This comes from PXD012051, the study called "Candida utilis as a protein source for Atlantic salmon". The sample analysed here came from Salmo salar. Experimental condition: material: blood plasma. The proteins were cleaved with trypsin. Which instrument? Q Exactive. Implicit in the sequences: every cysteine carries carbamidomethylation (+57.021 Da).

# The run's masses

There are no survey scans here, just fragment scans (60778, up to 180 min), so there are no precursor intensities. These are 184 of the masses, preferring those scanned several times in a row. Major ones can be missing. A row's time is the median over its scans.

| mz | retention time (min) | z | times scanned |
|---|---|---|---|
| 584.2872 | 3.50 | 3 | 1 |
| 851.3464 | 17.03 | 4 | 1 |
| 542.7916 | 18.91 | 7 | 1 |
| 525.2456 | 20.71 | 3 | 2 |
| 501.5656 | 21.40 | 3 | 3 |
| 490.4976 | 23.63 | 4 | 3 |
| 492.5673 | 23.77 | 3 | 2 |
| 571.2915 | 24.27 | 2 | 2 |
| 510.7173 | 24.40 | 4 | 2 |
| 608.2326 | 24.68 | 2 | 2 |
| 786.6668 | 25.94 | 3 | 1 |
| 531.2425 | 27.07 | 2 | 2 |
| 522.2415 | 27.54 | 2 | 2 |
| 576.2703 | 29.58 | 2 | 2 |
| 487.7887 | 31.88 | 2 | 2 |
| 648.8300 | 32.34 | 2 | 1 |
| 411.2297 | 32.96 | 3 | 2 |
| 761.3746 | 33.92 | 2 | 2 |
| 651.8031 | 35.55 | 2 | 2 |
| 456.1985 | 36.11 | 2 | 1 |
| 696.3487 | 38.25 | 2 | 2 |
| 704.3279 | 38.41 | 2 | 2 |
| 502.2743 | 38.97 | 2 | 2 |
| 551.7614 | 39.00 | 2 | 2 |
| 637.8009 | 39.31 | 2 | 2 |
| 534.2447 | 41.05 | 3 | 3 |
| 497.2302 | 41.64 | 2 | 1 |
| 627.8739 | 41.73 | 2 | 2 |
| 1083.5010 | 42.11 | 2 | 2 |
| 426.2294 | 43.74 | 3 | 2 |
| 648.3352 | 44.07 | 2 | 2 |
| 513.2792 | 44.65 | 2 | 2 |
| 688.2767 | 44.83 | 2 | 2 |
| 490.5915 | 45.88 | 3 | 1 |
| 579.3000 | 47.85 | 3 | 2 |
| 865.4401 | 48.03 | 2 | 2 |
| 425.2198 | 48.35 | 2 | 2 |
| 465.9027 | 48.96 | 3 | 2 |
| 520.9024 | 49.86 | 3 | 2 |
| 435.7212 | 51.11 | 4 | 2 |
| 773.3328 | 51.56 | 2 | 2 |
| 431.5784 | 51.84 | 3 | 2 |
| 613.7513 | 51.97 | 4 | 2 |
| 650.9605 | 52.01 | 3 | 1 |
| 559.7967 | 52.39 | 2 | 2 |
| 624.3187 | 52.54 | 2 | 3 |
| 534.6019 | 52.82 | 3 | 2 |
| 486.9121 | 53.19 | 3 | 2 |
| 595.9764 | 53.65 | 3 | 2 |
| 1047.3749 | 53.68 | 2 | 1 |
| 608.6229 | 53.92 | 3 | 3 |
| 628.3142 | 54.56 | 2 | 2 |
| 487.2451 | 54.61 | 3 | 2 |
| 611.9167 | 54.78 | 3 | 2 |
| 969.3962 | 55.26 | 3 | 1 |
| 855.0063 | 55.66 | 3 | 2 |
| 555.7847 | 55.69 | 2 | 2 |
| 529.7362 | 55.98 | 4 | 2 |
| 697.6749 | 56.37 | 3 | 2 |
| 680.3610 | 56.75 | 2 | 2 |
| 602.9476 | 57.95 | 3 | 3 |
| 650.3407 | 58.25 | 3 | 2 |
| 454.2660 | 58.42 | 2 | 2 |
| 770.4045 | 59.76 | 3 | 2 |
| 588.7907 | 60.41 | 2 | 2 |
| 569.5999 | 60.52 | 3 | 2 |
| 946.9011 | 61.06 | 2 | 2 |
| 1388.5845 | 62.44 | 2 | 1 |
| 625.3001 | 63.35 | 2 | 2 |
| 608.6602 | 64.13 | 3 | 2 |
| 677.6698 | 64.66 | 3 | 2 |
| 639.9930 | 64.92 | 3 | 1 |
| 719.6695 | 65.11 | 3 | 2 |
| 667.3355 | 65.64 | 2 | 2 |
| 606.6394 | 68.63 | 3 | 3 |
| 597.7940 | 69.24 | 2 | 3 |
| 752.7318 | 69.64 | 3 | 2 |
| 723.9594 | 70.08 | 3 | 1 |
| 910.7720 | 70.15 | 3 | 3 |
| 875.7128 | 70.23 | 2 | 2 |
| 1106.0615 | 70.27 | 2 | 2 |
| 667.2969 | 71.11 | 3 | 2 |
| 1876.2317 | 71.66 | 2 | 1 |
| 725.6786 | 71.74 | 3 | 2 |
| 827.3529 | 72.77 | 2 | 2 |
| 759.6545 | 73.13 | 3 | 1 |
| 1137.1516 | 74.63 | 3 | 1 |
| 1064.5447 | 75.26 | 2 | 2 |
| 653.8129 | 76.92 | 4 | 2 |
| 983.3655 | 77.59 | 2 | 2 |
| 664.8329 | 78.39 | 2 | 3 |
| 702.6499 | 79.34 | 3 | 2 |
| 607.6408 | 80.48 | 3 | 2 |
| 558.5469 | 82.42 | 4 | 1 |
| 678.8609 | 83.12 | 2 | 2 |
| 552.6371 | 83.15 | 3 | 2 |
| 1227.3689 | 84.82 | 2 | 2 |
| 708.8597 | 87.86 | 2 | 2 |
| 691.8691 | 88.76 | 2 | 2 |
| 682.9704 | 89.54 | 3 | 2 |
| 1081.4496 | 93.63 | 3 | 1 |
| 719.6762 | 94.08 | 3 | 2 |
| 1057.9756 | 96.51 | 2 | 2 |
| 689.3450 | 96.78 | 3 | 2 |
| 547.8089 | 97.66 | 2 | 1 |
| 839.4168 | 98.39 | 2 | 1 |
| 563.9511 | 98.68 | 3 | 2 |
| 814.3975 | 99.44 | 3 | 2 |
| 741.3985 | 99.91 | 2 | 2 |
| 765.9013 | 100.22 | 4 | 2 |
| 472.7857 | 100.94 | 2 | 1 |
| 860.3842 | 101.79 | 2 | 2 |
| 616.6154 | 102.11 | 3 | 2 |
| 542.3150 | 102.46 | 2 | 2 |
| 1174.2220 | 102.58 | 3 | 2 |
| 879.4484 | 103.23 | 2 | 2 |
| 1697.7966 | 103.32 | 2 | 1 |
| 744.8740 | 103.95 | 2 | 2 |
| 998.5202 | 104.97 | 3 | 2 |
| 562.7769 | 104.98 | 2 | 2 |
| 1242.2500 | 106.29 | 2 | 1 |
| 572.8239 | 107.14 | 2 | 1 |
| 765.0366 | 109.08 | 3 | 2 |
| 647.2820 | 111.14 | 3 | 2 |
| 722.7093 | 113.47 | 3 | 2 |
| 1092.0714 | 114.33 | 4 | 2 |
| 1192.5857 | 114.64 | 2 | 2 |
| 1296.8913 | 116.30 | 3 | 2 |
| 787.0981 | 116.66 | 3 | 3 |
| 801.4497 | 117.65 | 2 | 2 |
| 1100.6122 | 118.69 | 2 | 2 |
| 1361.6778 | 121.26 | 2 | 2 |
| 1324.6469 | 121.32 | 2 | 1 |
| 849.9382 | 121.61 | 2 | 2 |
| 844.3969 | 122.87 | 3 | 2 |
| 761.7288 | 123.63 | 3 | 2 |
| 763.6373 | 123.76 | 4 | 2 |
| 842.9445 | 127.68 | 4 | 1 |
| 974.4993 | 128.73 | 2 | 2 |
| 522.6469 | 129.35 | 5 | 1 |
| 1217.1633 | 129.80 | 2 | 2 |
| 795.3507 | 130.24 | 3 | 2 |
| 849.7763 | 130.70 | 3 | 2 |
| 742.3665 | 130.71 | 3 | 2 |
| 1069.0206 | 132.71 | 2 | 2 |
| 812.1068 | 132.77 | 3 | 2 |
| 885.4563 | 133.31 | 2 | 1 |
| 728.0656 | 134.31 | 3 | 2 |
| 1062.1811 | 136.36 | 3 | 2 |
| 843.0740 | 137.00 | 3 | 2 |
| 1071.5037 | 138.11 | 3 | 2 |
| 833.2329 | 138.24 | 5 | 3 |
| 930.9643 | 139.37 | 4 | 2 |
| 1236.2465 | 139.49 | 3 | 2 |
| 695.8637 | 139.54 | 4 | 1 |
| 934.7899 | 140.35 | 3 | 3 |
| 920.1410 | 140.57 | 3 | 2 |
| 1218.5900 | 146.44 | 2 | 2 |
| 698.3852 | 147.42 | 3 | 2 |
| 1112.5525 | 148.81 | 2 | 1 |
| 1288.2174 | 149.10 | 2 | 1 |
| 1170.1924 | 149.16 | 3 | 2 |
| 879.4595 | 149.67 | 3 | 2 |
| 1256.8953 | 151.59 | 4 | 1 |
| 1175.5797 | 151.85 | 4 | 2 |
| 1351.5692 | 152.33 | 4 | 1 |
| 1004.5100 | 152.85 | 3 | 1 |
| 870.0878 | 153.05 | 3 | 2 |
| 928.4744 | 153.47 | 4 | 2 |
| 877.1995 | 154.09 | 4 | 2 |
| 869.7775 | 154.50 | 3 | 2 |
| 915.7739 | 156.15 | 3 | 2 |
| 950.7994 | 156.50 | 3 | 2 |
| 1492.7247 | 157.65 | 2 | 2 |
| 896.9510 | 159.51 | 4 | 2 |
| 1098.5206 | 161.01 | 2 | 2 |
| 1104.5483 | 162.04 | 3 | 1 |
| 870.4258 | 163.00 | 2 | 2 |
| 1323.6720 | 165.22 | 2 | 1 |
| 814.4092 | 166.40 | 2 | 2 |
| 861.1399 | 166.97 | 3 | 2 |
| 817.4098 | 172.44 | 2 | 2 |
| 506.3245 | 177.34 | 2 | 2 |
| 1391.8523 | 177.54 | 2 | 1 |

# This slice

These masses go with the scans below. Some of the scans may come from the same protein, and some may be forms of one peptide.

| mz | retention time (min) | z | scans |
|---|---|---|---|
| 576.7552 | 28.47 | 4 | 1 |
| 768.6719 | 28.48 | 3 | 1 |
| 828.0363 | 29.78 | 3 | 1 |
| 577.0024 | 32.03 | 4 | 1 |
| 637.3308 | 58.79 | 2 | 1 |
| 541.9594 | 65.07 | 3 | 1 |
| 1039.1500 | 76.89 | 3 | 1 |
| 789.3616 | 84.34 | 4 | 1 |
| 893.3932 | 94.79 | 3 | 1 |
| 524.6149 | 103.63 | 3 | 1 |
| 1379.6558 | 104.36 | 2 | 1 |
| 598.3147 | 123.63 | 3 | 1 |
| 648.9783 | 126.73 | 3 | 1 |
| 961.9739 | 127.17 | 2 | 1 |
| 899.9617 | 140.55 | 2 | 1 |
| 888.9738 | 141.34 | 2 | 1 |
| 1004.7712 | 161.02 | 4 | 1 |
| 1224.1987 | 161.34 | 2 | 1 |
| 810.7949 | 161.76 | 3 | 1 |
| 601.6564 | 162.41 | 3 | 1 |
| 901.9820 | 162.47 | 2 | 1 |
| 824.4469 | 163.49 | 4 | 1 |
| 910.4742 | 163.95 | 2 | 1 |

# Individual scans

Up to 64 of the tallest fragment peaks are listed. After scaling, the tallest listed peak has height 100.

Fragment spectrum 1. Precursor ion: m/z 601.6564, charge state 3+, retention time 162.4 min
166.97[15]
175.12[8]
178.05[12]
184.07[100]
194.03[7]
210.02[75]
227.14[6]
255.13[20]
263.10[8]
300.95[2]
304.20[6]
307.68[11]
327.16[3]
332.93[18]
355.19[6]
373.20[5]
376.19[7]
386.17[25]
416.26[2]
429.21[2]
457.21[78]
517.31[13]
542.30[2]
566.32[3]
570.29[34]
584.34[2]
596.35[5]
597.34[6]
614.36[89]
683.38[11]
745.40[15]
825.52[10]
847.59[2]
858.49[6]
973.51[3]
Interpreted peaks:
175.12	y1
416.26	y3
517.31	y4
614.36	y5
307.68	y5^2
745.40	y6
858.49	y7
973.51	y8
255.13	b2
386.17	b3
457.21	b4
570.29	b5
683.38	b6
596.35	y5-18
597.34	y5-17
227.14	a2
429.21	a4
542.30	a5
263.10	internal-FD
327.16	internal-PTQ
376.19	internal-LFD
Ranked matches:
1) [Delta:H(2)C(2)]-VEMAILFDLMPTQIR - strong
From: Complement C5 isoform X1 (c5, A0A1S3PRG9)

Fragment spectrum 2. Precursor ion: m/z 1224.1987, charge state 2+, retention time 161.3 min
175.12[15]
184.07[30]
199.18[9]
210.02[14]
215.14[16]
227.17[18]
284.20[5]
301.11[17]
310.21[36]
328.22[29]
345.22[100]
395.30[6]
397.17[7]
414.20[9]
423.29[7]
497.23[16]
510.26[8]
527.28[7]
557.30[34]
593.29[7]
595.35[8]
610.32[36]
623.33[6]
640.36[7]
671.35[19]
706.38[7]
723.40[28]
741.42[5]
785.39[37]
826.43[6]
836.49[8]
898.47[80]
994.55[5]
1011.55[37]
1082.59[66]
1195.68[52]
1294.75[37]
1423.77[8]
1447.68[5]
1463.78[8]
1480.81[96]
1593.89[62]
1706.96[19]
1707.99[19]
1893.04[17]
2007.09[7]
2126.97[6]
Interpreted peaks:
175.12	y1
345.22	y3
557.30	y5
671.35	y6
785.39	y7
898.47	y8
1011.55	y9
1082.59	y10
1195.68	y11
1294.75	y12
1423.77	y13
1480.81	y14
1593.89	y15
1706.96	y16
1893.04	y18
2007.09	y19
227.17	b2
328.22	b3
741.42	b7
1463.78	y14-17
310.21	b3-18
423.29	b4-18
595.35	b6-17
723.40	b7-18
836.49	b8-18
199.18	a2
215.14	internal-LT
284.20	internal-ILG
301.11	internal-NGE
414.20	internal-INGE
Ranked matches:
1) LLTINGEILGEVLAILNNPDGLR - very strong
From: Complement C5 isoform X1 (c5, A0A1S3PRG9)

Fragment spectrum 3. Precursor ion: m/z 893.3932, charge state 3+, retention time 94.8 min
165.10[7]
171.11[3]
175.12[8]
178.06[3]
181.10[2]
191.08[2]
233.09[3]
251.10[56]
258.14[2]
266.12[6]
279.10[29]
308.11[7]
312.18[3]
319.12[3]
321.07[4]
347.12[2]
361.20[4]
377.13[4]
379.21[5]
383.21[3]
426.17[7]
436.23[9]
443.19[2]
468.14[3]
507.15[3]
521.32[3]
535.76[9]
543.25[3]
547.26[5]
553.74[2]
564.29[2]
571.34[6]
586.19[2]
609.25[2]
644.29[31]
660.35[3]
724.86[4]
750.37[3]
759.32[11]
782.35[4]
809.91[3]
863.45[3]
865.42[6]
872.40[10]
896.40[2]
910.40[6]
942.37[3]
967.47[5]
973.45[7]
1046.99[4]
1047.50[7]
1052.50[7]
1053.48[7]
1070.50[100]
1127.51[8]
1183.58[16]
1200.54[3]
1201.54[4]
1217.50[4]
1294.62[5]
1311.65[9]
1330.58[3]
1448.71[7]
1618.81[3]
Interpreted peaks:
175.12	y1
312.18	y2
383.21	y3
543.25	y4
644.29	y5
759.32	y6
872.40	y7
973.45	y8
1070.50	y9
1183.58	y10
1311.65	y11
1448.71	y12
724.86	y12^2
1618.81	y14
809.91	y14^2
1046.99	y17^2
1200.54	y19^2
279.10	b2
426.17	b3
586.19	b4
1052.50	y9-18
1053.48	y9-17
1294.62	y11-17
865.42	y15-17^2
251.10	a2
171.11	internal-GL
266.12	internal-HQ
308.11	internal-FC
319.12	internal-CW-28
321.07	internal-CC
347.12	internal-CW
379.21	internal-LHQ
436.23	internal-QGLH
468.14	internal-FCC
507.15	internal-CCW
1047.50	y17^2 M+1
Ranked matches:
1) DYFCCWQGLHQIPTLDTCAHR - very strong
From: Complement C5 isoform X1 (c5, A0A1S3PRG9)

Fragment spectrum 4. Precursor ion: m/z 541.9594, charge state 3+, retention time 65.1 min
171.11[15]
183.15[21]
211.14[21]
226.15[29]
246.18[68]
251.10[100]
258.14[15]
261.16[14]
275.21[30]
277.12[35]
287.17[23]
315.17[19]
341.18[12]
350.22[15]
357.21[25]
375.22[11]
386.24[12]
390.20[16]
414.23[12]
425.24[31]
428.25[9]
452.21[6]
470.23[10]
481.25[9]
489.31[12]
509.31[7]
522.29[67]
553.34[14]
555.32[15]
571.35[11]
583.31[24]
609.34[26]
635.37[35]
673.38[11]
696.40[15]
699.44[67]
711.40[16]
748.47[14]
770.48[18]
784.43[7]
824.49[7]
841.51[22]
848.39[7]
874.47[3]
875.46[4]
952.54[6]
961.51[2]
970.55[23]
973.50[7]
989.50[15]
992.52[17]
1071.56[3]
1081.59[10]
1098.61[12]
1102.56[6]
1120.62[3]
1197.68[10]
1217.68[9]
Interpreted peaks:
246.18	y2
375.22	y3
522.29	y4
635.37	y5
748.47	y6
992.52	y8
1120.62	y9
1217.68	y10
609.34	y10^2
673.38	y11^2
989.50	b8
1102.56	b9
357.21	y3-18
251.10	a2
341.18	internal-PKD
390.20	internal-IFE
470.23	internal-PKDE
583.31	internal-PKDEL
696.40	internal-PKDELI
Ranked matches:
1) DYKPKDELIFEVK - very strong
From: Complement C5 isoform X1 (c5, A0A1S3PRG9)

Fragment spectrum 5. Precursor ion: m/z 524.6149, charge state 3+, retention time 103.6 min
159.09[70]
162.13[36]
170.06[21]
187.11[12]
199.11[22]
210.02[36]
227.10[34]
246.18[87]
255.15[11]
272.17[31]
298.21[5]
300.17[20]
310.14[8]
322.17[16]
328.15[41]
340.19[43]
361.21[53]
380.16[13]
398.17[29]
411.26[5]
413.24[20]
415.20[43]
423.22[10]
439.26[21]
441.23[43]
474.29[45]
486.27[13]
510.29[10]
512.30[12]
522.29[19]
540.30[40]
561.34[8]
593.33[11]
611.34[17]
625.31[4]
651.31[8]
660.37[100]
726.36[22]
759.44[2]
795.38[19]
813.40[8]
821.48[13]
Interpreted peaks:
246.18	y2
361.21	y3
474.29	y4
660.37	y5
759.44	y6
199.11	b2
328.15	b3
441.23	b4
540.30	b5
611.34	b6
726.36	b7
813.40	b8
322.17	y5-17^2
310.14	b3-18
423.22	b4-18
522.29	b5-18
593.33	b6-18
795.38	b8-18
413.24	a4
512.30	a5
187.11	internal-SV
227.10	internal-PE
272.17	internal-WI-28
300.17	internal-WI
340.19	internal-PEL
415.20	internal-WID
439.26	internal-PELV
486.27	internal-SVWI
510.29	internal-PELVA
625.31	internal-PELVAD
159.09	immonium W
Ranked matches:
1) TPELVADSVWIDVK - very strong
From: Complement C5 isoform X1 (c5, A0A1S3PRG9)

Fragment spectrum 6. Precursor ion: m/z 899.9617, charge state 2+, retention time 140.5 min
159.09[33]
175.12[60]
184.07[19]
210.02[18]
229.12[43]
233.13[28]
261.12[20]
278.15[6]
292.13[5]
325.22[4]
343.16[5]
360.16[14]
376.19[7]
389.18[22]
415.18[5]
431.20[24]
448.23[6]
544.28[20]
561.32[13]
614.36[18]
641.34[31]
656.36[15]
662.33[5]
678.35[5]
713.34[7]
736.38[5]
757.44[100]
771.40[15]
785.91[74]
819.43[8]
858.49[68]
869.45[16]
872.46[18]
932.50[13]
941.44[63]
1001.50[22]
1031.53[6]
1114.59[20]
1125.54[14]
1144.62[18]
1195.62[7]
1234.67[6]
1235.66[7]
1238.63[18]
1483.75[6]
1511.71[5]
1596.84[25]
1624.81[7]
Against scan 1, the neutral mass is about 4.04 Da lighter. Shared peaks include that scan's y1, y5 and y7.
Interpreted peaks:
175.12	y1
614.36	y5
858.49	y7
785.91	y13^2
229.12	b2
360.16	b3
431.20	b4
544.28	b5
941.44	b8
1624.81	b14
1125.54	y9-17
1238.63	y10-17
Ranked matches:
1) VEMAILFDLMPTQIR, carrying a sodium ion in place of a proton (+21.982 Da) at an undetermined site - strong
From: Complement C5 isoform X1 (c5, A0A1S3PRG9)

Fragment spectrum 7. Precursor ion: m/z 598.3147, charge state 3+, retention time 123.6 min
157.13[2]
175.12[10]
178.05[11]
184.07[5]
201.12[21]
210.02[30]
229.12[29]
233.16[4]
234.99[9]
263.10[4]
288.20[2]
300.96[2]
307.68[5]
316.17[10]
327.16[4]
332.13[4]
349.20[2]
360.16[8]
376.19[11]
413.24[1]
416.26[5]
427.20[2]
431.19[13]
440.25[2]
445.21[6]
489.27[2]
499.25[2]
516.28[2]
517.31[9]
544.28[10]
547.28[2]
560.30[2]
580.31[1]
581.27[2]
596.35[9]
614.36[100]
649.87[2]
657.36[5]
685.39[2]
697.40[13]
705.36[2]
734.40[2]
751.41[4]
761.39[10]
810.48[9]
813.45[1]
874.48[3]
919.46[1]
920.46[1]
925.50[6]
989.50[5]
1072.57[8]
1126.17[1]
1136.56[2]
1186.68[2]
Against scan 6, the neutral mass is about 5.99 Da lighter. Recurring here: that scan's b2, b3, b4, b5, y1 and y5.
Interpreted peaks:
175.12	y1
288.20	y2
416.26	y3
517.31	y4
614.36	y5
307.68	y5^2
761.39	y6
874.48	y7
989.50	y8
229.12	b2
360.16	b3
431.19	b4
544.28	b5
657.36	b6
919.46	b8
596.35	y5-18
697.40	y6-64
810.48	y7-64
925.50	y8-64
1072.57	y9-64
201.12	a2
516.28	a5
263.10	internal-FD
316.17	internal-MAI
327.16	internal-PTQ
332.13	internal-EMA
376.19	internal-LFD
440.25	internal-PTQI
445.21	internal-EMAI
489.27	internal-ILFD
920.46	b8 M+1
Ranked matches:
1) VEMAILFDLM[Oxidation]PTQIR - very strong
From: Complement C5 isoform X1 (c5, A0A1S3PRG9)

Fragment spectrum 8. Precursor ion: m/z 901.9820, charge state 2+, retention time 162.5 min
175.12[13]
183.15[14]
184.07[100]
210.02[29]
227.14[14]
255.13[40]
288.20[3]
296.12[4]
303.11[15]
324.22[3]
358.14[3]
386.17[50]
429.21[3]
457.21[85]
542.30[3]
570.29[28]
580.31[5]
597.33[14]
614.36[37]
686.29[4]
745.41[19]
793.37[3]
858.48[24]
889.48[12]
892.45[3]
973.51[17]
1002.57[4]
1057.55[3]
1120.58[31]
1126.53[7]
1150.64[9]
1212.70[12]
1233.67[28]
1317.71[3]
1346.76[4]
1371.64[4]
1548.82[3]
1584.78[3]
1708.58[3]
The same neutral mass as scan 1, in a different charge state and at about the same time. Shared peaks include scan 1's b3, b4, b5, y1, y5, y6, y7 and y8.
Interpreted peaks:
175.12	y1
288.20	y2
614.36	y5
745.41	y6
858.48	y7
973.51	y8
1120.58	y9
1233.67	y10
1548.82	y13
255.13	b2
386.17	b3
457.21	b4
570.29	b5
597.33	y5-17
227.14	a2
429.21	a4
542.30	a5
Ranked matches:
1) [Delta:H(2)C(2)]-VEMAILFDLMPTQIR - strong
From: Complement C5 isoform X1 (c5, A0A1S3PRG9)

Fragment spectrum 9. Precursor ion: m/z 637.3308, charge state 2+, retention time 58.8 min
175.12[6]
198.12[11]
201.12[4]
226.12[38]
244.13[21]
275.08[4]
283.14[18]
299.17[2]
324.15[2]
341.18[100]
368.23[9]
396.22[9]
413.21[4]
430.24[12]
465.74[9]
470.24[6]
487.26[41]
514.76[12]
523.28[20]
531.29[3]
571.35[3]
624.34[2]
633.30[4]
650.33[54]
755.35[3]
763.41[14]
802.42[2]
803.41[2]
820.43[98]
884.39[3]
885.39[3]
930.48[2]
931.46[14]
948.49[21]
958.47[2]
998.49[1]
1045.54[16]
Interpreted peaks:
175.12	y1
430.24	y4
487.26	y5
650.33	y6
763.41	y7
820.43	y8
948.49	y9
1045.54	y10
523.28	y10^2
624.34	b6
413.21	y4-17
470.24	y5-17
633.30	y6-17
802.42	y8-18
930.48	y9-18
931.46	y9-17
465.74	y9-18^2
514.76	y10-17^2
201.12	a2
198.12	internal-PQ-28
226.12	internal-PQ
283.14	internal-PQG
299.17	internal-QGL
396.22	internal-PQGL
Ranked matches:
1) LDPQGLYGPASR - very strong
From: Complement C5 isoform X1 (c5, A0A1S3PRG9)

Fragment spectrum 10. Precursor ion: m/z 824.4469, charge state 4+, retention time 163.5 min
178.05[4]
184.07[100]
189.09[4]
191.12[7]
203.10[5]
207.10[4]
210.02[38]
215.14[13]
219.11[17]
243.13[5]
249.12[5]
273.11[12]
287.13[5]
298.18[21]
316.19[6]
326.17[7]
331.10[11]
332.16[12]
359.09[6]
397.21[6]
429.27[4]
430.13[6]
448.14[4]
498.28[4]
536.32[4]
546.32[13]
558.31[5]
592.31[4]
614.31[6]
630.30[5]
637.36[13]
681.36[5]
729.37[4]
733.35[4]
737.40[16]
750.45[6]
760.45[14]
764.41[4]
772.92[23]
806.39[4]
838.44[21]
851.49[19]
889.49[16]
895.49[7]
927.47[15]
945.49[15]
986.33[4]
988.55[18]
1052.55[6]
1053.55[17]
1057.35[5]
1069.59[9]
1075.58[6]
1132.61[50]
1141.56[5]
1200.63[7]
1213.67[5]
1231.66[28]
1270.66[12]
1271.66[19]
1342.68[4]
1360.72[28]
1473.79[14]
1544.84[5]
Interpreted peaks:
536.32	y4
637.36	y5
750.45	y6
851.49	y7
988.55	y8
1075.58	y9
1132.61	y10
1231.66	y11
1360.72	y12
1473.79	y13
737.40	y13^2
1544.84	y14
772.92	y14^2
838.44	y15^2
203.10	b2
316.19	b3
429.27	b4
558.31	b5
945.49	b10
1213.67	y11-18
764.41	y14-17^2
298.18	b3-18
927.47	b10-18
215.14	internal-TL
243.13	internal-LE
249.12	internal-TF
Ranked matches:
1) TTLLESGSVGLVTFTLMALEVGSHTLTFTLR - very strong
From: Complement C5 isoform X1 (c5, A0A1S3PRG9)

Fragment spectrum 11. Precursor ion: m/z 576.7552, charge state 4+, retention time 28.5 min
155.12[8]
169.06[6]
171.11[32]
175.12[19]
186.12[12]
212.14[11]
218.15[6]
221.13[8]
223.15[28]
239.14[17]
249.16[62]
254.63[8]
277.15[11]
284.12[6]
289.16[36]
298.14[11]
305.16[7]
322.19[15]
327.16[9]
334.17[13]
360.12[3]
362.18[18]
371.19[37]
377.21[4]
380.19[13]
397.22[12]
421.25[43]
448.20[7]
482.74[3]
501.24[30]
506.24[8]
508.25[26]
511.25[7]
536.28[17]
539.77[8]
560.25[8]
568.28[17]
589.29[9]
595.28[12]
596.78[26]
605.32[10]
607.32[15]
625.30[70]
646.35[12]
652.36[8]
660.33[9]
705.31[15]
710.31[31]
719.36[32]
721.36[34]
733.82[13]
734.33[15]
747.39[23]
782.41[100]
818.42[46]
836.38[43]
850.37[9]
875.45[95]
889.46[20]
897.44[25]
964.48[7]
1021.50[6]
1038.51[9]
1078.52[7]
Interpreted peaks:
175.12	y1
322.19	y2
421.25	y3
536.28	y4
607.32	y5
721.36	y6
836.38	y7
964.48	y8
482.74	y8^2
1021.50	y9
511.25	y9^2
1078.52	y10
539.77	y10^2
568.28	y11^2
596.78	y12^2
625.30	y13^2
705.31	y14^2
733.82	y15^2
380.19	b3
508.25	b4
254.63	b4^2
595.28	b5
710.31	b6
448.20	b8^2
305.16	y2-17
362.18	b3-18
223.15	a2
371.19	internal-IEQ
734.33	y15^2 M+1
Ranked matches:
1) HIEQSDQGCGGGGGKDNADVFR - very strong
From: Complement C5 isoform X1 (c5, A0A1S3PRG9)

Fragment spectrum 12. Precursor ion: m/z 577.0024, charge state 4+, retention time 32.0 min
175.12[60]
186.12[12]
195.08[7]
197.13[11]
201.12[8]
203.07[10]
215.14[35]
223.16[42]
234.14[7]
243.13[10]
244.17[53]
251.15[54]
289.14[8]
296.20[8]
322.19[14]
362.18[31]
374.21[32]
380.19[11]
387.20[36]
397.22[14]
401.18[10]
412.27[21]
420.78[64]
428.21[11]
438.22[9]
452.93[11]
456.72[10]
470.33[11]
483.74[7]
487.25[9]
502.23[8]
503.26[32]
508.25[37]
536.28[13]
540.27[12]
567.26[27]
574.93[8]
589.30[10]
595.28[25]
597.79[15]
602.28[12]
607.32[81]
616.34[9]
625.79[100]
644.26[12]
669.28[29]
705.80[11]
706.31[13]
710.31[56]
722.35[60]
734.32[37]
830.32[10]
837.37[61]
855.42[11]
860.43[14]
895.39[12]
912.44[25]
Against scan 11, the neutral mass is about 0.99 Da heavier. Shared peaks include scan 11's b3, b4, b5, b6, y1, y2, y4 and y5. Shifted by that mass, divided by the ion's charge: scan 11's y6 to 722.35, y7 to 837.37, y10^2 to 540.27, y13^2 to 625.79, y14^2 to 705.80.
Interpreted peaks:
175.12	y1
322.19	y2
536.28	y4
607.32	y5
722.35	y6
837.37	y7
540.27	y10^2
625.79	y13^2
705.80	y14^2
734.32	y15^2
251.15	b2
380.19	b3
508.25	b4
595.28	b5
710.31	b6
895.39	b8
362.18	b3-18
289.14	b5-18^2
223.16	a2
186.12	internal-GK
203.07	internal-SD
215.14	internal-IE-28
243.13	internal-IE
Ranked matches:
1) HIEQSDQGCGGGGGKDN[Deamidated]ADVFR - very strong
From: Complement C5 isoform X1 (c5, A0A1S3PRG9)

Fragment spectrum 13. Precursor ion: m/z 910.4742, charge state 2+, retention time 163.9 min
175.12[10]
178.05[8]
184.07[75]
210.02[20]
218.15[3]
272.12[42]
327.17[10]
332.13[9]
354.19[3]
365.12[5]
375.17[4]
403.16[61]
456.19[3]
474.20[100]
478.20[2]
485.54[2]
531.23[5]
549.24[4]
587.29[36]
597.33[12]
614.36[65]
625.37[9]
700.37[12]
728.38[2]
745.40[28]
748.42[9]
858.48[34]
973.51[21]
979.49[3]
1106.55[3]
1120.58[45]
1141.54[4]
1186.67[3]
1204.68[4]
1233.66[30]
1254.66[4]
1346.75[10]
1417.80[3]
Compared with scan 8, this peptide measures about 16.98 Da heavier. Recurring here: that scan's y1, y5, y6, y7, y8, y9 and y10. Moved by the same mass: scan 8's b2 to 272.12, b3 to 403.16, b4 to 474.20, b5 to 587.29.
Interpreted peaks:
175.12	y1
614.36	y5
745.40	y6
858.48	y7
973.51	y8
1120.58	y9
1233.66	y10
1346.75	y11
1417.80	y12
272.12	b2
403.16	b3
474.20	b4
587.29	b5
700.37	b6
597.33	y5-17
728.38	y6-17
456.19	b4-18
375.17	a3
327.17	internal-PTQ
332.13	internal-EMA
Ranked matches:
1) [Carbamyl]-VEMAILFDLMPTQIR - strong
From: Complement C5 isoform X1 (c5, A0A1S3PRG9)

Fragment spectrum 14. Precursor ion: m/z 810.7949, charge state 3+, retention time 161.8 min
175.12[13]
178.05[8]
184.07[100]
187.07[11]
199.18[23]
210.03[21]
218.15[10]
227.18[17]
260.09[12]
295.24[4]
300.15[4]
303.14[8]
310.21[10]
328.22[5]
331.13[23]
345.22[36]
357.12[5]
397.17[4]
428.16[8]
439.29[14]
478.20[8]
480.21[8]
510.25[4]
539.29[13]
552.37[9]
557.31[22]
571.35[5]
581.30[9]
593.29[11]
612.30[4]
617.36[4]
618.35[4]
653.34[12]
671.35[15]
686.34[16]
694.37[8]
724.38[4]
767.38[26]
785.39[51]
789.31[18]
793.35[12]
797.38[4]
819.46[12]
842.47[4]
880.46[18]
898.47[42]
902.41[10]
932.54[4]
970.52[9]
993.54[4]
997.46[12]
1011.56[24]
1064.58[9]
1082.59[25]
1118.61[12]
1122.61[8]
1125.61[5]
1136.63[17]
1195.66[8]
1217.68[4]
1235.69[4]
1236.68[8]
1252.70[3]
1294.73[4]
Compared with scan 2, this peptide measures about 17.02 Da lighter. Recurring here: scan 2's y5, y6, y7, y8, y9, y10, y11 and y12. Moved by the same mass: that scan's b7 to 724.38.
Interpreted peaks:
175.12	y1
345.22	y3
557.31	y5
671.35	y6
785.39	y7
898.47	y8
1011.56	y9
1082.59	y10
1195.66	y11
1294.73	y12
227.18	b2
328.22	b3
724.38	b7
1136.63	b11
1235.69	b12
539.29	y5-18
653.34	y6-18
767.38	y7-18
880.46	y8-18
993.54	y9-18
1064.58	y10-18
310.21	b3-18
819.46	b8-18
932.54	b9-18
1118.61	b11-18
1217.68	b12-18
199.18	a2
187.07	internal-GE
300.15	internal-GEI
397.17	internal-IN[Ammonia-loss]GE
Ranked matches:
1) LLTIN[Ammonia-loss]GEILGEVLAILNNPDGLR - moderate
From: Complement C5 isoform X1 (c5, A0A1S3PRG9), if the peptide is right

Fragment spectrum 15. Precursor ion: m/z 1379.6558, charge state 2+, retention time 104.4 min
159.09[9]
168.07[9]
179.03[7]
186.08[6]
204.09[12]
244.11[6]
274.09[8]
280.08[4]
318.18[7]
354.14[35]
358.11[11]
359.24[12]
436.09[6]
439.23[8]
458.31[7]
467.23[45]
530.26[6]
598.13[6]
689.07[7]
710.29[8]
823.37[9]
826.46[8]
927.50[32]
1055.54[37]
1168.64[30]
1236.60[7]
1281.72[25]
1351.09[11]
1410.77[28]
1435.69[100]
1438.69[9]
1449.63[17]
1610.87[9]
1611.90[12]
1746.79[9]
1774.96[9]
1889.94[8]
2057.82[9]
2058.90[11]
Interpreted peaks:
359.24	y3
458.31	y4
826.46	y8
927.50	y9
1055.54	y10
1168.64	y11
1281.72	y12
1410.77	y13
1610.87	y15
318.18	b3
530.26	b5-18
436.09	internal-CCD
Ranked matches:
1) AVFTECCDYSLELLQTSSGHVLAR at M+2 - strong
From: Complement C5 isoform X1 (c5, A0A1S3PRG9)

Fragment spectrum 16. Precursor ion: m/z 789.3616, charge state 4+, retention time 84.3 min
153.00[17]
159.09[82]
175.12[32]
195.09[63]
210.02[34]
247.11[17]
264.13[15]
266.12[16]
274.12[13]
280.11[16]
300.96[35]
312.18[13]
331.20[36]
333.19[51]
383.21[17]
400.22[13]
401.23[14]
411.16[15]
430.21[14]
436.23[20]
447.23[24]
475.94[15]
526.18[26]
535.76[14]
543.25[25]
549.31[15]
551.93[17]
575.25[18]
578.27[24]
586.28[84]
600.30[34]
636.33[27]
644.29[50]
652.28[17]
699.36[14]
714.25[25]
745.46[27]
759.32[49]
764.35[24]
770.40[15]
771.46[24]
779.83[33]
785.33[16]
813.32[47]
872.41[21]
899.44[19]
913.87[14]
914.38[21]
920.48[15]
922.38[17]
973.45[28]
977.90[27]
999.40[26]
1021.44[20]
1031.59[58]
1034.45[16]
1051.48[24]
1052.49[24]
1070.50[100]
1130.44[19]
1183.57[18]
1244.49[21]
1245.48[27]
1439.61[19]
Compared with scan 3, this peptide measures about 476.26 Da heavier. The peaks in common include scan 3's y2, y3, y4, y5, y6, y7, y8 and y9.
Interpreted peaks:
175.12	y1
312.18	y2
383.21	y3
543.25	y4
644.29	y5
759.32	y6
872.41	y7
973.45	y8
1070.50	y9
535.76	y9^2
922.38	b14^2
1052.49	y9-18
274.12	b2-18
575.25	b5-17
913.87	b14-17^2
977.90	b15-17^2
1034.45	b16-17^2
264.13	a2
436.23	internal-QGLH
159.09	immonium W
Ranked matches:
1) QYGKDYFCCWQGLHQIPTLDTCAHR - strong
From: Complement C5 isoform X1 (c5, A0A1S3PRG9)
Probably co-isolated: HGTDDGMVWMNWK [z=2] - b2 195.09, y2 333.19, b4 411.16, y3 447.23, b5 526.18, y4 578.27, b7 714.25, y5 764.35, b8 813.32, b9 999.40, b10 1130.44, y12 1439.61

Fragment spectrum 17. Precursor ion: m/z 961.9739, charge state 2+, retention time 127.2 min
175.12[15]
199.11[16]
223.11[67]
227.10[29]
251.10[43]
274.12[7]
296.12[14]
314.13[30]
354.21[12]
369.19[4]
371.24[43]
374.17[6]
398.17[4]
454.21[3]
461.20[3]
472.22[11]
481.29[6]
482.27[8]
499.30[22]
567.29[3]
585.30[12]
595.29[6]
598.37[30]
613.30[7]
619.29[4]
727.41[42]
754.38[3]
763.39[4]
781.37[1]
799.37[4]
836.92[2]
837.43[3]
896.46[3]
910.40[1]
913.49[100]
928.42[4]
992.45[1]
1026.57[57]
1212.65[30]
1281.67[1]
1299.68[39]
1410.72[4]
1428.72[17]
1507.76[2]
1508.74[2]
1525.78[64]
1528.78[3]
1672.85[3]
Interpreted peaks:
175.12	y1
371.24	y3
499.30	y4
598.37	y5
727.41	y6
913.49	y7
1026.57	y8
1212.65	y9
1299.68	y10
1428.72	y11
1525.78	y12
763.39	y12^2
1672.85	y13
251.10	b2
398.17	b3
354.21	y3-17
481.29	y4-18
482.27	y4-17
896.46	y7-17
1281.67	y10-18
1410.72	y11-18
1507.76	y12-18
1508.74	y12-17
754.38	y12-18^2
992.45	b8-18
223.11	a2
199.11	internal-PE-28
227.10	internal-PE
274.12	internal-SW
296.12	internal-PES-18
314.13	internal-PES
374.17	internal-FPE
461.20	internal-FPES
613.30	internal-PESWL
799.37	internal-PESWLW
Ranked matches:
1) SYFPESWLWEVQPVR - very strong
From: Complement C5 isoform X1 (c5, A0A1S3PRG9)

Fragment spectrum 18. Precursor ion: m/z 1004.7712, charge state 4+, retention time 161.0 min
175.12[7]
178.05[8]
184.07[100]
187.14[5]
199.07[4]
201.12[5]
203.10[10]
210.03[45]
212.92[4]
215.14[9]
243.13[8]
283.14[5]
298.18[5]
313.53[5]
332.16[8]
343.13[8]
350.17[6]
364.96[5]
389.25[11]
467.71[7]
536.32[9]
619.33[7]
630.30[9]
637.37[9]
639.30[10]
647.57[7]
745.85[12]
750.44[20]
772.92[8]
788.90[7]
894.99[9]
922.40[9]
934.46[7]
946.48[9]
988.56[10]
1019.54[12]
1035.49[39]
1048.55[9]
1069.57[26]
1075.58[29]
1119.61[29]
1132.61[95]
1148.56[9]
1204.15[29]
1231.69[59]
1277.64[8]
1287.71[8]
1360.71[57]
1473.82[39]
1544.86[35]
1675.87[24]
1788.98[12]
Interpreted peaks:
175.12	y1
389.25	y3
536.32	y4
637.37	y5
750.44	y6
988.56	y8
1075.58	y9
1132.61	y10
1231.69	y11
1360.71	y12
1473.82	y13
1544.86	y14
772.92	y14^2
1675.87	y15
1788.98	y16
894.99	y16^2
1069.57	y19^2
1204.15	y22^2
203.10	b2
922.40	b8
1035.49	b9
1148.56	b10
639.30	b11^2
630.30	b11-18^2
745.85	b14-18^2
187.14	internal-TL-28
201.12	internal-VT
215.14	internal-TL
243.13	internal-LE
332.16	internal-TFT-18
350.17	internal-TFT
Ranked matches:
1) TTNCDKTTLLESGSVGLVTFTLMALEVGSHTLTFTLR at M+2 - very strong
From: Complement C5 isoform X1 (c5, A0A1S3PRG9)

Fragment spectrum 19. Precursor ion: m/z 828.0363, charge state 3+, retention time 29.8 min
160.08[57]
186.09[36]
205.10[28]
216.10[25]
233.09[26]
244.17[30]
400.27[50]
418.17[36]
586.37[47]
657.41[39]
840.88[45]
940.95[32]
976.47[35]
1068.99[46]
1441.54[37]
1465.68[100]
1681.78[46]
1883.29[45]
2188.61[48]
Interpreted peaks:
244.17	y2
400.27	y3
586.37	y5
657.41	y6
1465.68	y13
840.88	y15^2
233.09	b2
418.17	b4
205.10	a2
186.09	internal-NA
216.10	internal-TN
Ranked matches:
1) MTNANAQASQSEDDTCTASVRPK - strong
From: Complement C5 isoform X1 (c5, A0A1S3PRG9)

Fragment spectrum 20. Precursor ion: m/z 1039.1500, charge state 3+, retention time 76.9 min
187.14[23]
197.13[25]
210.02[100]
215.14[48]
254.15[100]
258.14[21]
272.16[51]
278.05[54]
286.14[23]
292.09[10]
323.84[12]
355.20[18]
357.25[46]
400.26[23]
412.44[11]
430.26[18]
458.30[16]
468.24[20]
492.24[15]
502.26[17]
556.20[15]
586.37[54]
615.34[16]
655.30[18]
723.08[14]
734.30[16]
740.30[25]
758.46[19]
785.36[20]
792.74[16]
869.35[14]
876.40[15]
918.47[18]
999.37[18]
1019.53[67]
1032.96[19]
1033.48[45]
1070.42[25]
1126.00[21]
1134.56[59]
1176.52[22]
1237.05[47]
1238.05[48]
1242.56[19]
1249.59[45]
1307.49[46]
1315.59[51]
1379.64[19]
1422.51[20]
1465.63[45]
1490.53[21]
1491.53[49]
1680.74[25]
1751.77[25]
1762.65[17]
Interpreted peaks:
400.26	y3
586.37	y5
758.46	y7
918.47	y8
1019.53	y9
1134.56	y10
1249.59	y11
1465.63	y13
1680.74	y15
1751.77	y16
876.40	y16^2
1032.96	y19^2
1126.00	y21^2
1176.52	y22^2
1315.59	y24^2
215.14	b2
272.16	b3
197.13	b2-18
254.15	b3-18
615.34	b6-18
187.14	a2
1033.48	precursor-17^3
258.14	internal-ASV
Ranked matches:
1) LTGLTFMTN[Deamidated]ANAQASQSEDDTCTASVRPK - moderate
2) LTGLTFMTNAN[Deamidated]AQASQSEDDTCTASVRPK - very weak
Same sequence; the site is what is uncertain.
From: Complement C5 isoform X1 (c5, A0A1S3PRG9)

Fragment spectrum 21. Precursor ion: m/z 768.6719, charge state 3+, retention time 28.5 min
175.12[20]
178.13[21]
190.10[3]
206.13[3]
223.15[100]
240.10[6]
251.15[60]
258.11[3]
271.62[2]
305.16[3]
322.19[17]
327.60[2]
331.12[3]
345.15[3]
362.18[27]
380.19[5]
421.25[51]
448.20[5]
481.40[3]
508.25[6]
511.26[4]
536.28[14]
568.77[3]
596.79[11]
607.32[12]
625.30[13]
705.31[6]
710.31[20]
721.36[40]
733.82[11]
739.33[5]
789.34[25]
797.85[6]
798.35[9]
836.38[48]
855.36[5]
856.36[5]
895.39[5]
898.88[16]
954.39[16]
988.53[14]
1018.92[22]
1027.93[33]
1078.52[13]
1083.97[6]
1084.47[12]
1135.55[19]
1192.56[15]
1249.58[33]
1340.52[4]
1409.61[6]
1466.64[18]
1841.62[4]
Same neutral mass as scan 11, at another charge and at about the same time. Shared peaks include that scan's y6, y7, y9^2, y10, y12^2, y13^2, y14^2 and y15^2.
Interpreted peaks:
175.12	y1
322.19	y2
421.25	y3
536.28	y4
607.32	y5
721.36	y6
836.38	y7
511.26	y9^2
1078.52	y10
1135.55	y11
1192.56	y12
596.79	y12^2
1249.58	y13
625.30	y13^2
1409.61	y14
705.31	y14^2
1466.64	y15
733.82	y15^2
797.85	y16^2
855.36	y17^2
898.88	y18^2
1083.97	y21^2
251.15	b2
380.19	b3
508.25	b4
710.31	b6
895.39	b8
448.20	b8^2
1340.52	b14
305.16	y2-17
789.34	y16-17^2
954.39	y19-17^2
1018.92	y20-17^2
362.18	b3-18
223.15	a2
240.10	internal-EQ-18
258.11	internal-EQ
331.12	internal-QSD
798.35	y16^2 M+1
1084.47	y21^2 M+1
Ranked matches:
1) HIEQSDQGCGGGGGKDNADVFR - very strong
From: Complement C5 isoform X1 (c5, A0A1S3PRG9)

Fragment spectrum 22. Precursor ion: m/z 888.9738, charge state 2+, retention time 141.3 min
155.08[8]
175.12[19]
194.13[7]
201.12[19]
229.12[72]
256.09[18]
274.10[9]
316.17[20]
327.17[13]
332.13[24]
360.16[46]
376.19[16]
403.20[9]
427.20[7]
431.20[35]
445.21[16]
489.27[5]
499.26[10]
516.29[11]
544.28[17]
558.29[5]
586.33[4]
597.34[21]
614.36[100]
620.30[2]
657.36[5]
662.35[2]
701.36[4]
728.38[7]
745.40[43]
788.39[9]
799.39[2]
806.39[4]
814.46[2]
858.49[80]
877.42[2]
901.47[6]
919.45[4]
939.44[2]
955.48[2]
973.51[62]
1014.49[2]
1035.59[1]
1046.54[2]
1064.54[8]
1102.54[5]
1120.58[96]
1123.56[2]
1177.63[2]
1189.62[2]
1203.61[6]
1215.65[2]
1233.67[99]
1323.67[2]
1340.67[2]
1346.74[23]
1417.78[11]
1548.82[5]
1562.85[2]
Against scan 7, the neutral mass is about 15.99 Da lighter. Shared peaks include scan 7's b2, b3, b4, b5, b6, y1 and y5. Shifted by that mass: scan 7's y6 to 745.40, y7 to 858.49, y8 to 973.51.
Interpreted peaks:
175.12	y1
614.36	y5
745.40	y6
858.49	y7
973.51	y8
1120.58	y9
1233.67	y10
1346.74	y11
1417.78	y12
1548.82	y13
229.12	b2
360.16	b3
431.20	b4
544.28	b5
657.36	b6
597.34	y5-17
728.38	y6-17
1215.65	y10-18
201.12	a2
403.20	a4
516.29	a5
316.17	internal-MAI
327.17	internal-PTQ
332.13	internal-EMA
376.19	internal-LFD
445.21	internal-EMAI
489.27	internal-ILFD
Ranked matches:
1) VEMAILFDLMPTQIR - very strong
From: Complement C5 isoform X1 (c5, A0A1S3PRG9)

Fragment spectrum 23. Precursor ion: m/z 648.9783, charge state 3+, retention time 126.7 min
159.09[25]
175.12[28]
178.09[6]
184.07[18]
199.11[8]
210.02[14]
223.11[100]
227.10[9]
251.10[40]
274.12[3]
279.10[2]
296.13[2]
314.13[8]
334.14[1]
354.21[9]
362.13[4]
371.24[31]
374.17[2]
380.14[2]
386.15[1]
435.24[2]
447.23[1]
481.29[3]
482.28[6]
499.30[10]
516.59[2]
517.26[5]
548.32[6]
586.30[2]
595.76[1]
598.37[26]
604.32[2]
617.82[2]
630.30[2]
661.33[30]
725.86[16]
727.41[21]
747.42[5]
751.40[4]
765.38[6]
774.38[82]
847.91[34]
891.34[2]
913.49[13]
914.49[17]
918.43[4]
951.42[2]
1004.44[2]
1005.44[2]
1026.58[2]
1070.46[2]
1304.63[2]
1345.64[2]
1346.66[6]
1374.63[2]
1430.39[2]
Interpreted peaks: none made
Ranked matches: unidentified

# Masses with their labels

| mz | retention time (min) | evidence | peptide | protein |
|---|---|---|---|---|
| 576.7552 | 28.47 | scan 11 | HIEQSDQGCGGGGGKDNADVFR | Complement C5 isoform X1 (A0A1S3PRG9) |
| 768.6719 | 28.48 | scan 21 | HIEQSDQGCGGGGGKDNADVFR | Complement C5 isoform X1 (A0A1S3PRG9) |
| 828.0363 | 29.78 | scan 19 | MTNANAQASQSEDDTCTASVRPK | Complement C5 isoform X1 (A0A1S3PRG9) |
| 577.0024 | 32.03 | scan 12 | HIEQSDQGCGGGGGKDN[Deamidated]ADVFR | Complement C5 isoform X1 (A0A1S3PRG9) |
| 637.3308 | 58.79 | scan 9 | LDPQGLYGPASR | Complement C5 isoform X1 (A0A1S3PRG9) |
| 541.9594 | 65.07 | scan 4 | DYKPKDELIFEVK | Complement C5 isoform X1 (A0A1S3PRG9) |
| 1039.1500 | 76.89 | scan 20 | LTGLTFMTN[Deamidated]ANAQASQSEDDTCTASVRPK (site uncertain) | Complement C5 isoform X1 (A0A1S3PRG9) |
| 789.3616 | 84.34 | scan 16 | QYGKDYFCCWQGLHQIPTLDTCAHR | Complement C5 isoform X1 (A0A1S3PRG9) |
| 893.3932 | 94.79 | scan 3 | DYFCCWQGLHQIPTLDTCAHR | Complement C5 isoform X1 (A0A1S3PRG9) |
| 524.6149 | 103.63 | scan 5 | TPELVADSVWIDVK | Complement C5 isoform X1 (A0A1S3PRG9) |
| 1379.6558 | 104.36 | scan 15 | AVFTECCDYSLELLQTSSGHVLAR at M+2 | Complement C5 isoform X1 (A0A1S3PRG9) |
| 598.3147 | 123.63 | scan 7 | VEMAILFDLM[Oxidation]PTQIR | Complement C5 isoform X1 (A0A1S3PRG9) |
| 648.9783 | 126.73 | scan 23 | no label | - |
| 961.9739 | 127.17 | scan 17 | SYFPESWLWEVQPVR | Complement C5 isoform X1 (A0A1S3PRG9) |
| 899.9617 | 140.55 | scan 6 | VEMAILFDLMPTQIR + a sodium ion in place of a proton (+21.982 Da) (site open) | Complement C5 isoform X1 (A0A1S3PRG9) |
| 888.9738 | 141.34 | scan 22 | VEMAILFDLMPTQIR | Complement C5 isoform X1 (A0A1S3PRG9) |
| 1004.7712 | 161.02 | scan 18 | TTNCDKTTLLESGSVGLVTFTLMALEVGSHTLTFTLR at M+2 | Complement C5 isoform X1 (A0A1S3PRG9) |
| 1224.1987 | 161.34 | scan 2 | LLTINGEILGEVLAILNNPDGLR | Complement C5 isoform X1 (A0A1S3PRG9) |
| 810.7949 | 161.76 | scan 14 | LLTIN[Ammonia-loss]GEILGEVLAILNNPDGLR (uncertain) | Complement C5 isoform X1 (A0A1S3PRG9), if the peptide is right |
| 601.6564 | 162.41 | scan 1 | [Delta:H(2)C(2)]-VEMAILFDLMPTQIR | Complement C5 isoform X1 (A0A1S3PRG9) |
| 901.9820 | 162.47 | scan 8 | [Delta:H(2)C(2)]-VEMAILFDLMPTQIR | Complement C5 isoform X1 (A0A1S3PRG9) |
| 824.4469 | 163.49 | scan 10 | TTLLESGSVGLVTFTLMALEVGSHTLTFTLR | Complement C5 isoform X1 (A0A1S3PRG9) |
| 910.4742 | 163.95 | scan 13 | [Carbamyl]-VEMAILFDLMPTQIR | Complement C5 isoform X1 (A0A1S3PRG9) |

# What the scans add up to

- Scans 1, 2, 3, 4, 5, 6, 7, 8, 9, 10, 11, 12, 13, 15, 16, 17, 18, 19, 20, 21 and 22: 14 peptides of Complement C5 isoform X1 (c5, A0A1S3PRG9). These scans cover residues 555-568, 585-597, 630-680, 694-718, 735-788, 892-928, 959-970 and 991-1013 of its 1692 residues. Scan 14 may belong here too.